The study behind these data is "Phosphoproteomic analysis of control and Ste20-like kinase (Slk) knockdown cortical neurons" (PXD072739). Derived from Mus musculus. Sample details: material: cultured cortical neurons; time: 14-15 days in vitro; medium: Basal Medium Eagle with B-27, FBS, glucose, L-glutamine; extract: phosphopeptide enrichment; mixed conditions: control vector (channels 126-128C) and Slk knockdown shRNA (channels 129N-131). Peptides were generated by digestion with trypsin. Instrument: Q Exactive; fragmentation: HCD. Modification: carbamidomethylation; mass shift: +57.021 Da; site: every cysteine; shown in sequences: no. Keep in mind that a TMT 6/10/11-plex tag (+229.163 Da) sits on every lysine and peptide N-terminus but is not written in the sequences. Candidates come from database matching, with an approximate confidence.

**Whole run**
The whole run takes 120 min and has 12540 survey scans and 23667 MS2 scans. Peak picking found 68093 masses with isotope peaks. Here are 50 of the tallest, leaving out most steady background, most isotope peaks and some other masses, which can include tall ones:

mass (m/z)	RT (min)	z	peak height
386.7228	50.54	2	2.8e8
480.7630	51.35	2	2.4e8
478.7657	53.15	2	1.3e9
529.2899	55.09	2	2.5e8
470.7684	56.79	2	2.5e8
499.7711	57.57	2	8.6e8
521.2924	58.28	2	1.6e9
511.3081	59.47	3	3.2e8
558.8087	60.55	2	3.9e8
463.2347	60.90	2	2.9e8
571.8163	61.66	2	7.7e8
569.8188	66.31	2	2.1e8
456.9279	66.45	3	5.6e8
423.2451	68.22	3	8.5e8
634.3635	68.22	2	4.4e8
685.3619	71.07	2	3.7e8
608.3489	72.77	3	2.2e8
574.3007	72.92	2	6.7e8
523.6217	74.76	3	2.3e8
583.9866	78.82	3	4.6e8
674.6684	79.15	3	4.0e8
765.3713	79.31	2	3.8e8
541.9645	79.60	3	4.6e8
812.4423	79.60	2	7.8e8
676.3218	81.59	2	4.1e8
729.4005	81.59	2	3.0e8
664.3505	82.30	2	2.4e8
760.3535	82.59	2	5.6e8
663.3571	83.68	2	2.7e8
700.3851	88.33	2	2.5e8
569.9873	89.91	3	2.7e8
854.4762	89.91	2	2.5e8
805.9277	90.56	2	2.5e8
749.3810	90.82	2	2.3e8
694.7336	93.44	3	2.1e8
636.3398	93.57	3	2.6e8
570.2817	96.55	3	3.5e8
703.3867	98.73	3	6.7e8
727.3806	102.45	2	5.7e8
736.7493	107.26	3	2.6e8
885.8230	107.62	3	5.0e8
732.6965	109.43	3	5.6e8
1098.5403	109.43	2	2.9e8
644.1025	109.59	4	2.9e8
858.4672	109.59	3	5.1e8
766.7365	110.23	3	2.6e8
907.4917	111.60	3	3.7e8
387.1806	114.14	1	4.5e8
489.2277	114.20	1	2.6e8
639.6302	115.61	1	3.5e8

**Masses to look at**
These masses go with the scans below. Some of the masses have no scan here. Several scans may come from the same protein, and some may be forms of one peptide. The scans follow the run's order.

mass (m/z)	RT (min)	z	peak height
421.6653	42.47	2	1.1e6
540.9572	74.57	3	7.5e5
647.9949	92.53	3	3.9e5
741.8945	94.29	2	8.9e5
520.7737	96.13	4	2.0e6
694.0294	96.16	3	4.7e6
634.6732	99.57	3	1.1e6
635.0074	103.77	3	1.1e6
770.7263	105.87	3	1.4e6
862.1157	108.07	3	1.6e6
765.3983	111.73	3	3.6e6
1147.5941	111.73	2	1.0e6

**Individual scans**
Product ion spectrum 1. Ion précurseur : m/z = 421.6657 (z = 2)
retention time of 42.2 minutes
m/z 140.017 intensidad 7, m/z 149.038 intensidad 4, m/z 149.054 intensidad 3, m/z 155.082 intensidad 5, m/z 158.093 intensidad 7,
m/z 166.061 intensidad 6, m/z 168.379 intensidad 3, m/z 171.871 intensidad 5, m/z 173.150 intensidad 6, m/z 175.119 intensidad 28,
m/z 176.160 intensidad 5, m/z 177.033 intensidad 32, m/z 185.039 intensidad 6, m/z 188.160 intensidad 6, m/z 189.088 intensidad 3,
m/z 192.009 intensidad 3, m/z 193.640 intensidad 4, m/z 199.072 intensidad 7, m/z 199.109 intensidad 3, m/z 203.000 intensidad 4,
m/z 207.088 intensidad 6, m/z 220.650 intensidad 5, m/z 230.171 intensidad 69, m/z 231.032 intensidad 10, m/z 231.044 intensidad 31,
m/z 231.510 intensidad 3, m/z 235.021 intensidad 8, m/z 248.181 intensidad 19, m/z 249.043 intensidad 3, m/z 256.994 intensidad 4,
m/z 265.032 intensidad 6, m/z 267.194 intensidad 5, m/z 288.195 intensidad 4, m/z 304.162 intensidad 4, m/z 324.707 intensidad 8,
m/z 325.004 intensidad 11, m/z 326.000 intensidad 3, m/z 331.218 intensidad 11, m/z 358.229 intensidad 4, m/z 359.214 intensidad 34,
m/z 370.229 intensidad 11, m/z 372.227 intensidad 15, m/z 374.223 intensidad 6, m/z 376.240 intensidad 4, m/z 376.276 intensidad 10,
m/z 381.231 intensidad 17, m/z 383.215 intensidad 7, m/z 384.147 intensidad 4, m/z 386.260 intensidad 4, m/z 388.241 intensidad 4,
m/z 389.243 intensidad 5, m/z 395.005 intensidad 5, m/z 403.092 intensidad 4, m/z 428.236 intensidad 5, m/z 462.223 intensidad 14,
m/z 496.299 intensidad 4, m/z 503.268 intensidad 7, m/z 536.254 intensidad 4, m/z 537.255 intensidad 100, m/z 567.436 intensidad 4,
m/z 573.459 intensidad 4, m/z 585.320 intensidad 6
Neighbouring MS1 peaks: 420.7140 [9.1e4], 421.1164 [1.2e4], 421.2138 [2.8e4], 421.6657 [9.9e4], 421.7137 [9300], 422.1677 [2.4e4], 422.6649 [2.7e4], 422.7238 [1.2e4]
Match: no reliable match

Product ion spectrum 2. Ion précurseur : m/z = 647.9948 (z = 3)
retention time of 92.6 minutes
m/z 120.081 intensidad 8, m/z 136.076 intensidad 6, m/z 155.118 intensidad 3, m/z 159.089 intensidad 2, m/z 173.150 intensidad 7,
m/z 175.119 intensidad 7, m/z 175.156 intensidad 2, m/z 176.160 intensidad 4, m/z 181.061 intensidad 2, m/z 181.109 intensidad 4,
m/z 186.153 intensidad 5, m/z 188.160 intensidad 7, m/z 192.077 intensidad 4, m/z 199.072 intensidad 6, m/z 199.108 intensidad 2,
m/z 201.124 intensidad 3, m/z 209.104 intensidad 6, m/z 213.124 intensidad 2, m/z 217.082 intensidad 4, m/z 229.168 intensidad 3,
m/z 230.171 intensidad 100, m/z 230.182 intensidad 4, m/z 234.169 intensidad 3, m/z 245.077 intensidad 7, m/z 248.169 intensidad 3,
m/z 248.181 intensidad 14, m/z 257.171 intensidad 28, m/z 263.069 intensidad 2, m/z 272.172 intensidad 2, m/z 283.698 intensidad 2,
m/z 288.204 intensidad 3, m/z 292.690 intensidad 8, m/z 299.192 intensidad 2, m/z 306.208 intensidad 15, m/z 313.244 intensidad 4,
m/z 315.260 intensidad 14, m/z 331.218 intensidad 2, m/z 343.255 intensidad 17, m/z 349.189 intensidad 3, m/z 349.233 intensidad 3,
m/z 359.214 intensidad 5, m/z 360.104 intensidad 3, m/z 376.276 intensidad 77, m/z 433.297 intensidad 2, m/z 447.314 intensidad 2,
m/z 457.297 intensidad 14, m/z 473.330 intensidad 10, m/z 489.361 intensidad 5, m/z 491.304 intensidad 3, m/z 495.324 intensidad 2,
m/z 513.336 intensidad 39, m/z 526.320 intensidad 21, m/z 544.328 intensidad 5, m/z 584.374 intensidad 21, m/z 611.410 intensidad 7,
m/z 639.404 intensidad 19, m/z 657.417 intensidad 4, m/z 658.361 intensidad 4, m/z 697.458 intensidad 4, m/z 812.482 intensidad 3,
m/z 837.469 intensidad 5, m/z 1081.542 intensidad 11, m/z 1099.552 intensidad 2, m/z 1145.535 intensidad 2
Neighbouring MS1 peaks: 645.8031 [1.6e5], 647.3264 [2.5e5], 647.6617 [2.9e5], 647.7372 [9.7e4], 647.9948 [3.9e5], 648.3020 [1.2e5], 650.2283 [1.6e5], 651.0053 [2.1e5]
Match: INS(ph)LM(ox)DEDIAHK via the M+2 peak, 99%
Protein: Glutamate receptor ionotropic, delta-1 (Grid1, Q61627)
Ions assigned: {"376.276": "y(1)", "513.336": "y(2)", "257.171": "y(2)++", "584.374": "y(3)", "292.690": "y(3)++", "697.458": "y(4)", "349.233": "y(4)++", "812.482": "y(5)", "343.255": "b(1)", "457.297": "b(2)", "495.324": "y(2)-H2O", "526.320": "b(3)-H3PO4", "639.404": "b(4)-H3PO4", "1145.535": "b(8)-H3PO4", "315.260": "a(1)", "181.109": "internal-AH-CO", "209.104": "internal-AH", "217.082": "internal-DE-CO", "245.077": "internal-DE", "263.069": "internal-M(ox)D", "360.104": "internal-DED", "230.171": "tag ion"}

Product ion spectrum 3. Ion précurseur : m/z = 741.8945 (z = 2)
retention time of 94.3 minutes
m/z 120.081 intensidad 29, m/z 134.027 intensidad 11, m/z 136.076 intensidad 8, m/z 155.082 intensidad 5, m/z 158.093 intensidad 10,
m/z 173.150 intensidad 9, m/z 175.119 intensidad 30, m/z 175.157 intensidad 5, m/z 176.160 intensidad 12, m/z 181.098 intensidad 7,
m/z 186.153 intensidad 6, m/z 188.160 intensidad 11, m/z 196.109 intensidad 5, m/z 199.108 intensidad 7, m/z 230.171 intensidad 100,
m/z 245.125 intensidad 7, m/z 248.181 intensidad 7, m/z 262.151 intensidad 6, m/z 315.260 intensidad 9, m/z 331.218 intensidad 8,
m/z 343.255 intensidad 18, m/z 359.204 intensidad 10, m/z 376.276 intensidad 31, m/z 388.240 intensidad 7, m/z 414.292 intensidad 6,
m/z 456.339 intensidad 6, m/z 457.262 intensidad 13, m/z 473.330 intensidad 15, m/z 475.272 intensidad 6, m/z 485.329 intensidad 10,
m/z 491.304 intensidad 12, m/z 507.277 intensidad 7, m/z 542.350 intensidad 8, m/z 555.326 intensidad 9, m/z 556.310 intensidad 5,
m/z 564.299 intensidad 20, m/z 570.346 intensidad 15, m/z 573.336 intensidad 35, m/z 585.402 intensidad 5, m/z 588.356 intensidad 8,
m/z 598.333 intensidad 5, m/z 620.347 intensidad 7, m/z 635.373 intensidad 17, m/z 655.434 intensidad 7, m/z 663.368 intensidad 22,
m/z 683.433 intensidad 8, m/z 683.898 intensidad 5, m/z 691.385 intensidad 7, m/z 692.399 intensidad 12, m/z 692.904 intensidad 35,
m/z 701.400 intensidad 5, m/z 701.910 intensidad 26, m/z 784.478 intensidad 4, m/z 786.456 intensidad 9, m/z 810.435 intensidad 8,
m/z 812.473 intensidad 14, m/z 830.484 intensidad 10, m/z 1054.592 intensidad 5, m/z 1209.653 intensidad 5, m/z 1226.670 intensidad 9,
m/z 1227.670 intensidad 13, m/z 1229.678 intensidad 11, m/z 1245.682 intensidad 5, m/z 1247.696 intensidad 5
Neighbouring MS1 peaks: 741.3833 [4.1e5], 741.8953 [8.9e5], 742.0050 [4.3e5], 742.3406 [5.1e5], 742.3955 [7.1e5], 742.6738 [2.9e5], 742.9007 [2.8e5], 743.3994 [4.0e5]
Match: TGS(ph)LIEPTISR, 98%
Protein: Liprin-alpha-2 (Ppfia2, Q8BSS9)
Ions assigned: {"175.119": "y(1)", "262.151": "y(2)", "573.336": "y(5)", "331.218": "b(1)", "388.240": "b(2)", "158.093": "y(1)-NH3", "245.125": "y(2)-NH3", "555.326": "y(5)-H2O", "556.310": "y(5)-NH3", "1054.592": "y(10)-H3PO4", "457.262": "b(3)-H3PO4", "570.346": "b(4)-H3PO4", "683.433": "b(5)-H3PO4", "812.473": "b(6)-H3PO4", "692.904": "precursor-H3PO4++", "230.171": "tag ion"}

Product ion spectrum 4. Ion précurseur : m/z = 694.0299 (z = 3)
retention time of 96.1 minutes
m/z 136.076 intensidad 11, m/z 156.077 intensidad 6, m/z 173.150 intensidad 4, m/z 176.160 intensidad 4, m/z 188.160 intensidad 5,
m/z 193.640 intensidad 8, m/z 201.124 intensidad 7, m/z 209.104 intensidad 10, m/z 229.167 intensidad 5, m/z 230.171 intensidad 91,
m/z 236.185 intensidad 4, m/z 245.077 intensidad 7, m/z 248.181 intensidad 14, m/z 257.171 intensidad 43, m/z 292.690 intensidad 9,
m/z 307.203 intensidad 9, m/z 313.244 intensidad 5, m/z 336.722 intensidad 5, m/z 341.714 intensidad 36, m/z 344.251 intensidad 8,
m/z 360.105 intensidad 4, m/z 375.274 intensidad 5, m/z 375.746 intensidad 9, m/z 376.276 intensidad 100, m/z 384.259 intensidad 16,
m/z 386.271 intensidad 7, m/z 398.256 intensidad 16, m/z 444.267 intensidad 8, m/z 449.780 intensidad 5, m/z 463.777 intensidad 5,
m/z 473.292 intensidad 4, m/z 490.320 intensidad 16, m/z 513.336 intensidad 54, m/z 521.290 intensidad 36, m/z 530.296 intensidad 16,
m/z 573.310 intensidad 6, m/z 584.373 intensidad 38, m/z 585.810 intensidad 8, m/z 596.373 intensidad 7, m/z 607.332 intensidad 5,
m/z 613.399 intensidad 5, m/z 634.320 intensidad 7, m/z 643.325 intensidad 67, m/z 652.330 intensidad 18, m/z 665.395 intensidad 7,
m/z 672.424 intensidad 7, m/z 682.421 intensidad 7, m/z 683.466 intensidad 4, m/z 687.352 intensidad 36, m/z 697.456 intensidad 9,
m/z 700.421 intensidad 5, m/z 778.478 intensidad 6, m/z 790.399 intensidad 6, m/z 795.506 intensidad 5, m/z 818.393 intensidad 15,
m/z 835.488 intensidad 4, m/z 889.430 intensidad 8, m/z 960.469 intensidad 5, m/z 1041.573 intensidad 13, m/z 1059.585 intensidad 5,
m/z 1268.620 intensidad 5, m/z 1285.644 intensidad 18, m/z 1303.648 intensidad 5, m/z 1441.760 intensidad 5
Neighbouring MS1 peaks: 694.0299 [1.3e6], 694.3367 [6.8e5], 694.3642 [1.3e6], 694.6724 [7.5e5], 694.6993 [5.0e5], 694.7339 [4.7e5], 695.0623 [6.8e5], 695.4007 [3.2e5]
Match: RINS(ph)LMDEDIAHK, 99%
Protein: Glutamate receptor ionotropic, delta-1 (Grid1, Q61627)
Ions assigned: {"376.276": "y(1)", "513.336": "y(2)", "257.171": "y(2)++", "584.373": "y(3)", "292.690": "y(3)++", "697.456": "y(4)", "386.271": "b(1)", "193.640": "b(1)++", "613.399": "b(3)", "307.203": "b(3)++", "596.373": "b(3)-NH3", "682.421": "b(4)-H3PO4", "341.714": "b(4)-H3PO4++", "795.506": "b(5)-H3PO4", "398.256": "b(5)-H3PO4++", "463.777": "b(6)-H3PO4++", "1041.573": "b(7)-H3PO4", "521.290": "b(7)-H3PO4++", "585.810": "b(8)-H3PO4++", "1285.644": "b(9)-H3PO4", "643.325": "b(9)-H3PO4++", "209.104": "internal-AH", "245.077": "internal-DE", "360.105": "internal-DED", "230.171": "tag ion"}

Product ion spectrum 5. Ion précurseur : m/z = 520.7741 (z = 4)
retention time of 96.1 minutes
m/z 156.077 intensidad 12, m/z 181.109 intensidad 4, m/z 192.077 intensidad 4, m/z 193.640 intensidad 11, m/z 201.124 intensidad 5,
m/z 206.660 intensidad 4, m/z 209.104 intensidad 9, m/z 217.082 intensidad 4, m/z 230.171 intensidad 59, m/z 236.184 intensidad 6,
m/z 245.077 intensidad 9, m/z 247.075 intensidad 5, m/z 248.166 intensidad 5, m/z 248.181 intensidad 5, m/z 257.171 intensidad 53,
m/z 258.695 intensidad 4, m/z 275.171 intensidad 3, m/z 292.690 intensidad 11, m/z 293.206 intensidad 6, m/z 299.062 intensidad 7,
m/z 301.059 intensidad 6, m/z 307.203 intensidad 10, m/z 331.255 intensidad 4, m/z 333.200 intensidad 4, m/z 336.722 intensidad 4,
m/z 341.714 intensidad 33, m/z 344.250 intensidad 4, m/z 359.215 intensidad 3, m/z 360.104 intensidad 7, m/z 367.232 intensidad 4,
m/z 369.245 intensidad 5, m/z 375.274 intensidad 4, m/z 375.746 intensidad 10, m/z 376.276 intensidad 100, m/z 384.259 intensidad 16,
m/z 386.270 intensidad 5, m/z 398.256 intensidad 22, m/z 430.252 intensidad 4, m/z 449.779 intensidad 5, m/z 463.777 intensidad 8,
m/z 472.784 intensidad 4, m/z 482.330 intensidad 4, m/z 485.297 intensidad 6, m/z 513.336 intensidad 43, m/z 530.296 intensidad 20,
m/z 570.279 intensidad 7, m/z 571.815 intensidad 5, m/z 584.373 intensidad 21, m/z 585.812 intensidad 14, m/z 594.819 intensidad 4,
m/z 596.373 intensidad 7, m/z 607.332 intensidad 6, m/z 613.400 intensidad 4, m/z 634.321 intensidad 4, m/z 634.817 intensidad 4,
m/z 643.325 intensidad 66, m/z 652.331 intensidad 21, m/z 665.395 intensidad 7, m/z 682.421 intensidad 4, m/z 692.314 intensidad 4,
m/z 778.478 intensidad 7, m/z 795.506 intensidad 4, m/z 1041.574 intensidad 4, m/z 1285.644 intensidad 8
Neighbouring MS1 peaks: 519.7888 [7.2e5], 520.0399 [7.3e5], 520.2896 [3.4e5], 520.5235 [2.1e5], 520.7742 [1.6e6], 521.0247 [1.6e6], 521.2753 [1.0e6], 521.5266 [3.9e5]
The same neutral mass as scan 4, at another charge and at about the same time. Shared peaks include scan 4's b(1)++, b(3), b(3)++, y(1), y(2), y(2)++, y(3) and y(3)++.
Match: RINS(ph)LMDEDIAHK, 99%
Protein: Glutamate receptor ionotropic, delta-1 (Grid1, Q61627)
Ions assigned: {"376.276": "y(1)", "513.336": "y(2)", "257.171": "y(2)++", "584.373": "y(3)", "292.690": "y(3)++", "386.270": "b(1)", "193.640": "b(1)++", "613.400": "b(3)", "307.203": "b(3)++", "570.279": "b(7)++", "692.314": "b(9)++", "482.330": "b(2)-NH3", "596.373": "b(3)-NH3", "682.421": "b(4)-H3PO4", "341.714": "b(4)-H3PO4++", "795.506": "b(5)-H3PO4", "398.256": "b(5)-H3PO4++", "463.777": "b(6)-H3PO4++", "1041.574": "b(7)-H3PO4", "585.812": "b(8)-H3PO4++", "1285.644": "b(9)-H3PO4", "643.325": "b(9)-H3PO4++", "181.109": "internal-AH-CO", "209.104": "internal-AH", "217.082": "internal-DE-CO", "245.077": "internal-DE", "247.075": "internal-MD", "360.104": "internal-DED", "230.171": "tag ion"}

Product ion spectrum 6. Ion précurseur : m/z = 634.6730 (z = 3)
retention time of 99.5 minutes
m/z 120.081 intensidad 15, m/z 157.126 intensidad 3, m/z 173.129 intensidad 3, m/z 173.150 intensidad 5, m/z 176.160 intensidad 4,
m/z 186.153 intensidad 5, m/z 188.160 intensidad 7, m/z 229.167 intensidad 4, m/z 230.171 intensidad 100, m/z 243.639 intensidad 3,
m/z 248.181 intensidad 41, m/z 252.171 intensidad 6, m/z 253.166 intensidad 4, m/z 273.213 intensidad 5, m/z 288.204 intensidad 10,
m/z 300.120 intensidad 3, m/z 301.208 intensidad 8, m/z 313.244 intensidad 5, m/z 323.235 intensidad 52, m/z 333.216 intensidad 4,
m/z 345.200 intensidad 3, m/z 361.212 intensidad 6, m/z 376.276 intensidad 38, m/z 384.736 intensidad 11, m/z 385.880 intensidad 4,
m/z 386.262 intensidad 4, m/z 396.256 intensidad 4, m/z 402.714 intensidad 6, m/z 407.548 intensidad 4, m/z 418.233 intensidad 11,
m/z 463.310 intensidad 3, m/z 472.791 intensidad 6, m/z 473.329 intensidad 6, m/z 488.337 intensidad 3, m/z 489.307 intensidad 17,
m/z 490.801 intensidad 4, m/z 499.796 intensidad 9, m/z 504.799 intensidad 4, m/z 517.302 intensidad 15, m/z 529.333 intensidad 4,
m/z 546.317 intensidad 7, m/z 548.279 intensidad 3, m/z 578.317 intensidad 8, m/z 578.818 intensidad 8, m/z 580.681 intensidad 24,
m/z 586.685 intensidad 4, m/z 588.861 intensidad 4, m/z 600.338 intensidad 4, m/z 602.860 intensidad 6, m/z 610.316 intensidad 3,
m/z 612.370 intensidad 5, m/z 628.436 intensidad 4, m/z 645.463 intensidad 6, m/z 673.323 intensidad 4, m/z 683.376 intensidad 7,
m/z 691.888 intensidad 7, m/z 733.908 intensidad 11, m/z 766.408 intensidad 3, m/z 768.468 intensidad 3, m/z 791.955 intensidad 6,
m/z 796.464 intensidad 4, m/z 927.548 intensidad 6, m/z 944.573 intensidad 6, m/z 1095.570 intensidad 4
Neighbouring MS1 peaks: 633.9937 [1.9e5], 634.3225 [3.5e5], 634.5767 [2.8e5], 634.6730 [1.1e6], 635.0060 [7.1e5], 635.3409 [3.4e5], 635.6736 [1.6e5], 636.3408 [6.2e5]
Match: MGVM(ox)T(ph)LPSDLRK, 85%; something else, 15%
Protein: Liprin-alpha-2 (Ppfia2, Q8BSS9)
Ions assigned: {"376.276": "y(1)", "645.463": "y(3)", "323.235": "y(3)++", "944.573": "y(6)", "472.791": "y(6)++", "529.333": "y(7)++", "361.212": "b(1)", "418.233": "b(2)", "517.302": "b(3)", "628.436": "y(3)-NH3", "927.548": "y(6)-NH3", "600.338": "b(4)-CH4SO", "333.216": "a(1)", "489.307": "a(3)", "300.120": "internal-PSD", "230.171": "tag ion"}

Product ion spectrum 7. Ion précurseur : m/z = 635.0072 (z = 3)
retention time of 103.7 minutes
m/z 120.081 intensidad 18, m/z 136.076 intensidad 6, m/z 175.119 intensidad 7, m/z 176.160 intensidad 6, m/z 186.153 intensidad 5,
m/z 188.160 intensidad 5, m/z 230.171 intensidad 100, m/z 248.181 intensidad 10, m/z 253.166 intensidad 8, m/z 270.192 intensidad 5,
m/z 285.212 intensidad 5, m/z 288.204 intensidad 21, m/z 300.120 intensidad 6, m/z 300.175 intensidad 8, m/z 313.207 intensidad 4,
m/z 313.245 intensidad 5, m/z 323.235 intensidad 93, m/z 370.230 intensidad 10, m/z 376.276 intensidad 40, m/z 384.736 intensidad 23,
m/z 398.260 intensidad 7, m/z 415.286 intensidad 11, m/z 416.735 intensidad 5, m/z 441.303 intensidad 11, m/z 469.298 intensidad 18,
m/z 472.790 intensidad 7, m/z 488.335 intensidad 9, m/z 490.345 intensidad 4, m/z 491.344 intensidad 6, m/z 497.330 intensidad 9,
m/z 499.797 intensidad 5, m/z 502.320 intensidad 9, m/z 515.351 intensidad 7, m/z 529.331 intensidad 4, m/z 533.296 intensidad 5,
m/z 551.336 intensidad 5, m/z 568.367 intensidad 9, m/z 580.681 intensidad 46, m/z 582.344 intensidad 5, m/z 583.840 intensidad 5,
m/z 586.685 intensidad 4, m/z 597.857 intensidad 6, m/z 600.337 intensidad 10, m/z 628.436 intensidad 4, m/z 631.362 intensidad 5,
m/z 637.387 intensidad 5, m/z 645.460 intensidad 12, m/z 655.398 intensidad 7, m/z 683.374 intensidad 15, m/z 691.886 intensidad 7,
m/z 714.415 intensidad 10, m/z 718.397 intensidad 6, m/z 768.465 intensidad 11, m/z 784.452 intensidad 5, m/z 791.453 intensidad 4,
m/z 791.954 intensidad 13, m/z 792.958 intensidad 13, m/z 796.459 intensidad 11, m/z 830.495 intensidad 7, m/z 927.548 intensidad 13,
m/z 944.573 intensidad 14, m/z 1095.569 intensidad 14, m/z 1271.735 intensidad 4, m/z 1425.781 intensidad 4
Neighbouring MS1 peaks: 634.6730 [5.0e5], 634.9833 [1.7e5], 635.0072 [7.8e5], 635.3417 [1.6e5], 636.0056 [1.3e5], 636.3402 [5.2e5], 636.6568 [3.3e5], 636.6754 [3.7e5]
Match: M(ox)GVMT(ph)LPSDLRK via the M+1 peak, 85%; something else, 15%
Protein: Liprin-alpha-2 (Ppfia2, Q8BSS9)
Ions assigned: {"376.276": "y(1)", "645.460": "y(3)", "323.235": "y(3)++", "944.573": "y(6)", "472.790": "y(6)++", "529.331": "y(7)++", "533.296": "b(3)", "515.351": "y(2)-NH3", "628.436": "y(3)-NH3", "830.495": "y(5)-NH3", "927.548": "y(6)-NH3", "1271.735": "y(9)-H3PO4", "714.415": "y(11)-H3PO4++", "370.230": "b(2)-CH4SO", "469.298": "b(3)-CH4SO", "600.337": "b(4)-CH4SO", "300.120": "internal-PSD", "230.171": "tag ion"}

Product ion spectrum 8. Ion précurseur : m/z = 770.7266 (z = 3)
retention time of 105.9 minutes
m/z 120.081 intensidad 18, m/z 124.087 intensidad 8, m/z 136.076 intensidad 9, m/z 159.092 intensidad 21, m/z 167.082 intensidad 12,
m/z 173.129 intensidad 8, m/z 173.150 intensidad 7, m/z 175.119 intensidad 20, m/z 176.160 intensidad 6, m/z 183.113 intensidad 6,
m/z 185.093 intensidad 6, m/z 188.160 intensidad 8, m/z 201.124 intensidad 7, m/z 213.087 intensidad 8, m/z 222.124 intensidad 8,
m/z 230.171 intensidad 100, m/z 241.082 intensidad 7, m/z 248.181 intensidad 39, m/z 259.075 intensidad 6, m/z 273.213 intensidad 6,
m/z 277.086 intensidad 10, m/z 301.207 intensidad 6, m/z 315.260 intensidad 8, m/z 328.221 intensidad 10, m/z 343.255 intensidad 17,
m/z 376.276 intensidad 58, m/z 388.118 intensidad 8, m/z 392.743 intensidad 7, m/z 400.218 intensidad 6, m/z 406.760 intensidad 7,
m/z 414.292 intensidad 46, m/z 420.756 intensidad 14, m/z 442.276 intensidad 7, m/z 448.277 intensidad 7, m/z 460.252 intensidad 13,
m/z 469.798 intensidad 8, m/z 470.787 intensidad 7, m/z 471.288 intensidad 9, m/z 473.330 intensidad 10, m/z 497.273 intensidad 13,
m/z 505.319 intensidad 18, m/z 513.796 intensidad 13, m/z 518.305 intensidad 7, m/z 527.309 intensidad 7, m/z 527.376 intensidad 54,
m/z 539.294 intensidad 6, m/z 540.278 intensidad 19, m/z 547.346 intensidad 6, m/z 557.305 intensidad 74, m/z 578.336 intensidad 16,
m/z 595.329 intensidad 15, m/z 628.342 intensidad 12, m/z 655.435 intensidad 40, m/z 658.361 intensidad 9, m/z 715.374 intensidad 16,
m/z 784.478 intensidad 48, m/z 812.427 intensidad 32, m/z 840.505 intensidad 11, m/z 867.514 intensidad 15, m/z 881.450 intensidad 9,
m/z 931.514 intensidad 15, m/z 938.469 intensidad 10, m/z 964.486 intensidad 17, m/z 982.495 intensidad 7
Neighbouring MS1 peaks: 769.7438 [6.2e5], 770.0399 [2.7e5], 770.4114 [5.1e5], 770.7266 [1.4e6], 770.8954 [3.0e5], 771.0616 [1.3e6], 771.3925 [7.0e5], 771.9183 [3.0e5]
Match: LAIQEM(ox)VSLTS(ph)PSAPPTSR, 90%; LAIQEM(ox)VSLT(ph)SPSAPPTSR, 5%
Localization is not certain.
Protein: Liprin-alpha-2 (Ppfia2, Q8BSS9)
Ions assigned (best match): {"175.119": "y(1)", "460.252": "y(4)", "557.305": "y(5)", "628.342": "y(6)", "715.374": "y(7)", "812.427": "y(8)", "343.255": "b(1)", "414.292": "b(2)", "527.376": "b(3)", "655.435": "b(4)", "784.478": "b(5)", "931.514": "b(6)", "539.294": "y(5)-H2O", "540.278": "y(5)-NH3", "881.450": "y(9)-H3PO4", "982.495": "y(10)-H3PO4", "867.514": "b(6)-CH4SO", "315.260": "a(1)", "167.082": "internal-PS-H2O", "173.129": "internal-SL-CO", "183.113": "internal-SL-H2O", "185.093": "internal-PS", "201.124": "internal-SL", "259.075": "internal-EM(ox)-H2O", "277.086": "internal-EM(ox)", "230.171": "tag ion"}

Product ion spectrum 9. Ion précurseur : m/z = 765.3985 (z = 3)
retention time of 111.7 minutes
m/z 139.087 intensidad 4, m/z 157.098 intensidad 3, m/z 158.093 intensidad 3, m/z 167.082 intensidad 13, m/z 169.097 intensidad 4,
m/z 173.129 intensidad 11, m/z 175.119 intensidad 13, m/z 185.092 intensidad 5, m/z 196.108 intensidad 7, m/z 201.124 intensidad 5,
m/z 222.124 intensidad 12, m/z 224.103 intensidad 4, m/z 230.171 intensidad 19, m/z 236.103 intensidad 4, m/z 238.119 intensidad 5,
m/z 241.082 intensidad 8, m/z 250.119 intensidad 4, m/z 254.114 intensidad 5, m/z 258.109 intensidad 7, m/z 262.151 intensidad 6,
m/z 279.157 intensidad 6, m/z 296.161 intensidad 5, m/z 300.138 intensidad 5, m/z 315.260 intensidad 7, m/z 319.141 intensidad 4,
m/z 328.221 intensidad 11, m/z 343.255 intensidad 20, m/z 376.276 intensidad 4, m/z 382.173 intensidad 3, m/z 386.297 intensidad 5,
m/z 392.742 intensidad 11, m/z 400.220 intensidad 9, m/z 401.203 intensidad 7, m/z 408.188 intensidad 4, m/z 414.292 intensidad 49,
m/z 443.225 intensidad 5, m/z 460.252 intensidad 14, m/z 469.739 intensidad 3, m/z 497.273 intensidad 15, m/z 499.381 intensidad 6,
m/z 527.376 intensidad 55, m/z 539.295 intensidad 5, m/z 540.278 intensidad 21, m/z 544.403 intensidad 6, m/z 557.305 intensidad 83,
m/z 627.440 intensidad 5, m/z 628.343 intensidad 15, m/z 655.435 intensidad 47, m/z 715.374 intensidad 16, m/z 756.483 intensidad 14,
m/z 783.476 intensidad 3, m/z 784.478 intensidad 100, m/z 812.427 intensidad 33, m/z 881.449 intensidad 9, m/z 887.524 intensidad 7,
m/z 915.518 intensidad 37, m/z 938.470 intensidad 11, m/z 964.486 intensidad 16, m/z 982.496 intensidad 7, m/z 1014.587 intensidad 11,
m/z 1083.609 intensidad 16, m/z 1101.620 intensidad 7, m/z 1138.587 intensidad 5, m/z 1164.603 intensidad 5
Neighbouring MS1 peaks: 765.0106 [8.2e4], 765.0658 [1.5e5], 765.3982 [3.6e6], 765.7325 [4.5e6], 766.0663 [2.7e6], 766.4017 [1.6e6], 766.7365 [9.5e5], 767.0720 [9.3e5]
Compared with scan 8, this peptide measures about 15.98 Da lighter. Shared peaks include that scan's b(4), b(5), y(1), y(4), y(5), y(6), y(7) and y(8). Shifted by that mass: that scan's b(6) to 915.518.
Match: LAIQEMVSLTS(ph)PSAPPTSR, 95%; LAIQEMVSLT(ph)SPSAPPTSR, 5%
Localization is not certain.
Protein: Liprin-alpha-2 (Ppfia2, Q8BSS9)
Ions assigned (best match): {"175.119": "y(1)", "262.151": "y(2)", "460.252": "y(4)", "557.305": "y(5)", "279.157": "y(5)++", "628.343": "y(6)", "715.374": "y(7)", "812.427": "y(8)", "343.255": "b(1)", "414.292": "b(2)", "527.376": "b(3)", "655.435": "b(4)", "784.478": "b(5)", "915.518": "b(6)", "1014.587": "b(7)", "1101.620": "b(8)", "158.093": "y(1)-NH3", "443.225": "y(4)-NH3", "539.295": "y(5)-H2O", "540.278": "y(5)-NH3", "881.449": "y(9)-H3PO4", "982.496": "y(10)-H3PO4", "1083.609": "b(8)-H2O", "315.260": "a(1)", "386.297": "a(2)", "499.381": "a(3)", "627.440": "a(4)", "756.483": "a(5)", "887.524": "a(6)", "157.098": "internal-PS-CO", "167.082": "internal-PS-H2O", "169.097": "internal-AP", "173.129": "internal-SL-CO", "185.092": "internal-PS", "201.124": "internal-SL", "258.109": "internal-QE", "296.161": "internal-PPT", "230.171": "tag ion"}

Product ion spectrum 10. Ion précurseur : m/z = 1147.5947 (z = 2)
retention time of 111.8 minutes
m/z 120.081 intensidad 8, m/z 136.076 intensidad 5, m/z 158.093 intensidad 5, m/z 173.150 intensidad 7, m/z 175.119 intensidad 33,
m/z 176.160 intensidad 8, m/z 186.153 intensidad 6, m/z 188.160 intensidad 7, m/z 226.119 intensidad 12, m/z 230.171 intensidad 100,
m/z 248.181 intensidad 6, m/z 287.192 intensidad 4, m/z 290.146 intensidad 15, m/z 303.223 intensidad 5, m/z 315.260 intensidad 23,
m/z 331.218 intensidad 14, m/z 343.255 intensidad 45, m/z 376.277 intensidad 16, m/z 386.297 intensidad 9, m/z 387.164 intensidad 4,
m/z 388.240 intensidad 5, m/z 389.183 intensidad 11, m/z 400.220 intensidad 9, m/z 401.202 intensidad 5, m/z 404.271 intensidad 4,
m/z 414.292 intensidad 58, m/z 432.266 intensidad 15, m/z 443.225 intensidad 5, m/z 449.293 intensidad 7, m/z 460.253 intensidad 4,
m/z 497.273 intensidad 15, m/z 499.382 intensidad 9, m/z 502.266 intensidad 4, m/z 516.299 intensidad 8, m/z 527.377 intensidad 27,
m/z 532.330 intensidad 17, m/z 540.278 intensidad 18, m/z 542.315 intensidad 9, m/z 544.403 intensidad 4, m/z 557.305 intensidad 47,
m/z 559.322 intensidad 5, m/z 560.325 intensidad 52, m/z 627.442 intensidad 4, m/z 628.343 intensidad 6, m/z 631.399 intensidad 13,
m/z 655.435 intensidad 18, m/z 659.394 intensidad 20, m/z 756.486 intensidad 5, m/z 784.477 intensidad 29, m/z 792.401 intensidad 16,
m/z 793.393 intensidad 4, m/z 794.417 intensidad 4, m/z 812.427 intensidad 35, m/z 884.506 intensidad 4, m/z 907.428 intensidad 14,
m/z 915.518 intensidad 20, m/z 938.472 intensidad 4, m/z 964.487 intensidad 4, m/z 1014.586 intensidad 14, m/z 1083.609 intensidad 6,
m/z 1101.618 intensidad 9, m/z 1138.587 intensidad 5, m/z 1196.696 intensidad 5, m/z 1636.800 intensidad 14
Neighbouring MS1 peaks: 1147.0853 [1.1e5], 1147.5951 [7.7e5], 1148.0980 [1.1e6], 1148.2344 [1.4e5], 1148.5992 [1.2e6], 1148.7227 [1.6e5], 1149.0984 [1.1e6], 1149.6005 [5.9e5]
Same neutral mass as scan 9, at another charge and at about the same time. The peaks in common include that scan's b(6), b(7), b(8), y(1), y(4), y(5), y(6) and y(8).
Match: LAIQEMVSLTS(ph)PSAPPTSR, 90%; LAIQEMVSLT(ph)SPSAPPTSR, 5%
Localization is not certain.
Protein: Liprin-alpha-2 (Ppfia2, Q8BSS9)
Ions assigned (best match): {"175.119": "y(1)", "460.253": "y(4)", "557.305": "y(5)", "628.343": "y(6)", "812.427": "y(8)", "343.255": "b(1)", "414.292": "b(2)", "527.377": "b(3)", "655.435": "b(4)", "784.477": "b(5)", "915.518": "b(6)", "1014.586": "b(7)", "1101.618": "b(8)", "158.093": "y(1)-NH3", "443.225": "y(4)-NH3", "540.278": "y(5)-NH3", "794.417": "y(8)-H2O", "1083.609": "b(8)-H2O", "1196.696": "b(9)-H2O", "315.260": "a(1)", "386.297": "a(2)", "499.382": "a(3)", "627.442": "a(4)", "756.486": "a(5)", "1138.587": "precursor-H2O++", "230.171": "tag ion"}

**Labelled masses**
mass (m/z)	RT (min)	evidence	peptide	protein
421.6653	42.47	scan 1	not assigned	-
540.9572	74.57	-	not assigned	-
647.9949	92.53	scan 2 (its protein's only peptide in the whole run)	INS(ph)LM(ox)DEDIAHK via the M+2 peak	Grid1 (rests on one peptide)
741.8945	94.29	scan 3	TGS(ph)LIEPTISR	Ppfia2
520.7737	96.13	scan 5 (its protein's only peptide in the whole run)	RINS(ph)LMDEDIAHK	Grid1 (rests on one peptide)
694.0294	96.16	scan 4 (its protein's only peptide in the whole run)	RINS(ph)LMDEDIAHK	Grid1 (rests on one peptide)
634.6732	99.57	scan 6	MGVM(ox)T(ph)LPSDLRK	Ppfia2
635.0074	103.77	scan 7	M(ox)GVMT(ph)LPSDLRK via the M+1 peak	Ppfia2
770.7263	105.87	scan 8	LAIQEM(ox)VSLTS(ph)PSAPPTSR (site uncertain)	Ppfia2
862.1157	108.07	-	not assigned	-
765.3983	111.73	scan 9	LAIQEMVSLTS(ph)PSAPPTSR (site uncertain)	Ppfia2
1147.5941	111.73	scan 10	LAIQEMVSLTS(ph)PSAPPTSR (site uncertain)	Ppfia2

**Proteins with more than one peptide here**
- Scans 2, 4 and 5: 2 peptides of Glutamate receptor ionotropic, delta-1 (Grid1, Q61627). These scans cover residues 879-891 of its 1009 residues.
- Scans 3, 6, 7, 8, 9 and 10: 3 peptides of Liprin-alpha-2 (Ppfia2, Q8BSS9). These scans cover residues 536-546, 739-750 and 956-974 of its 1257 residues.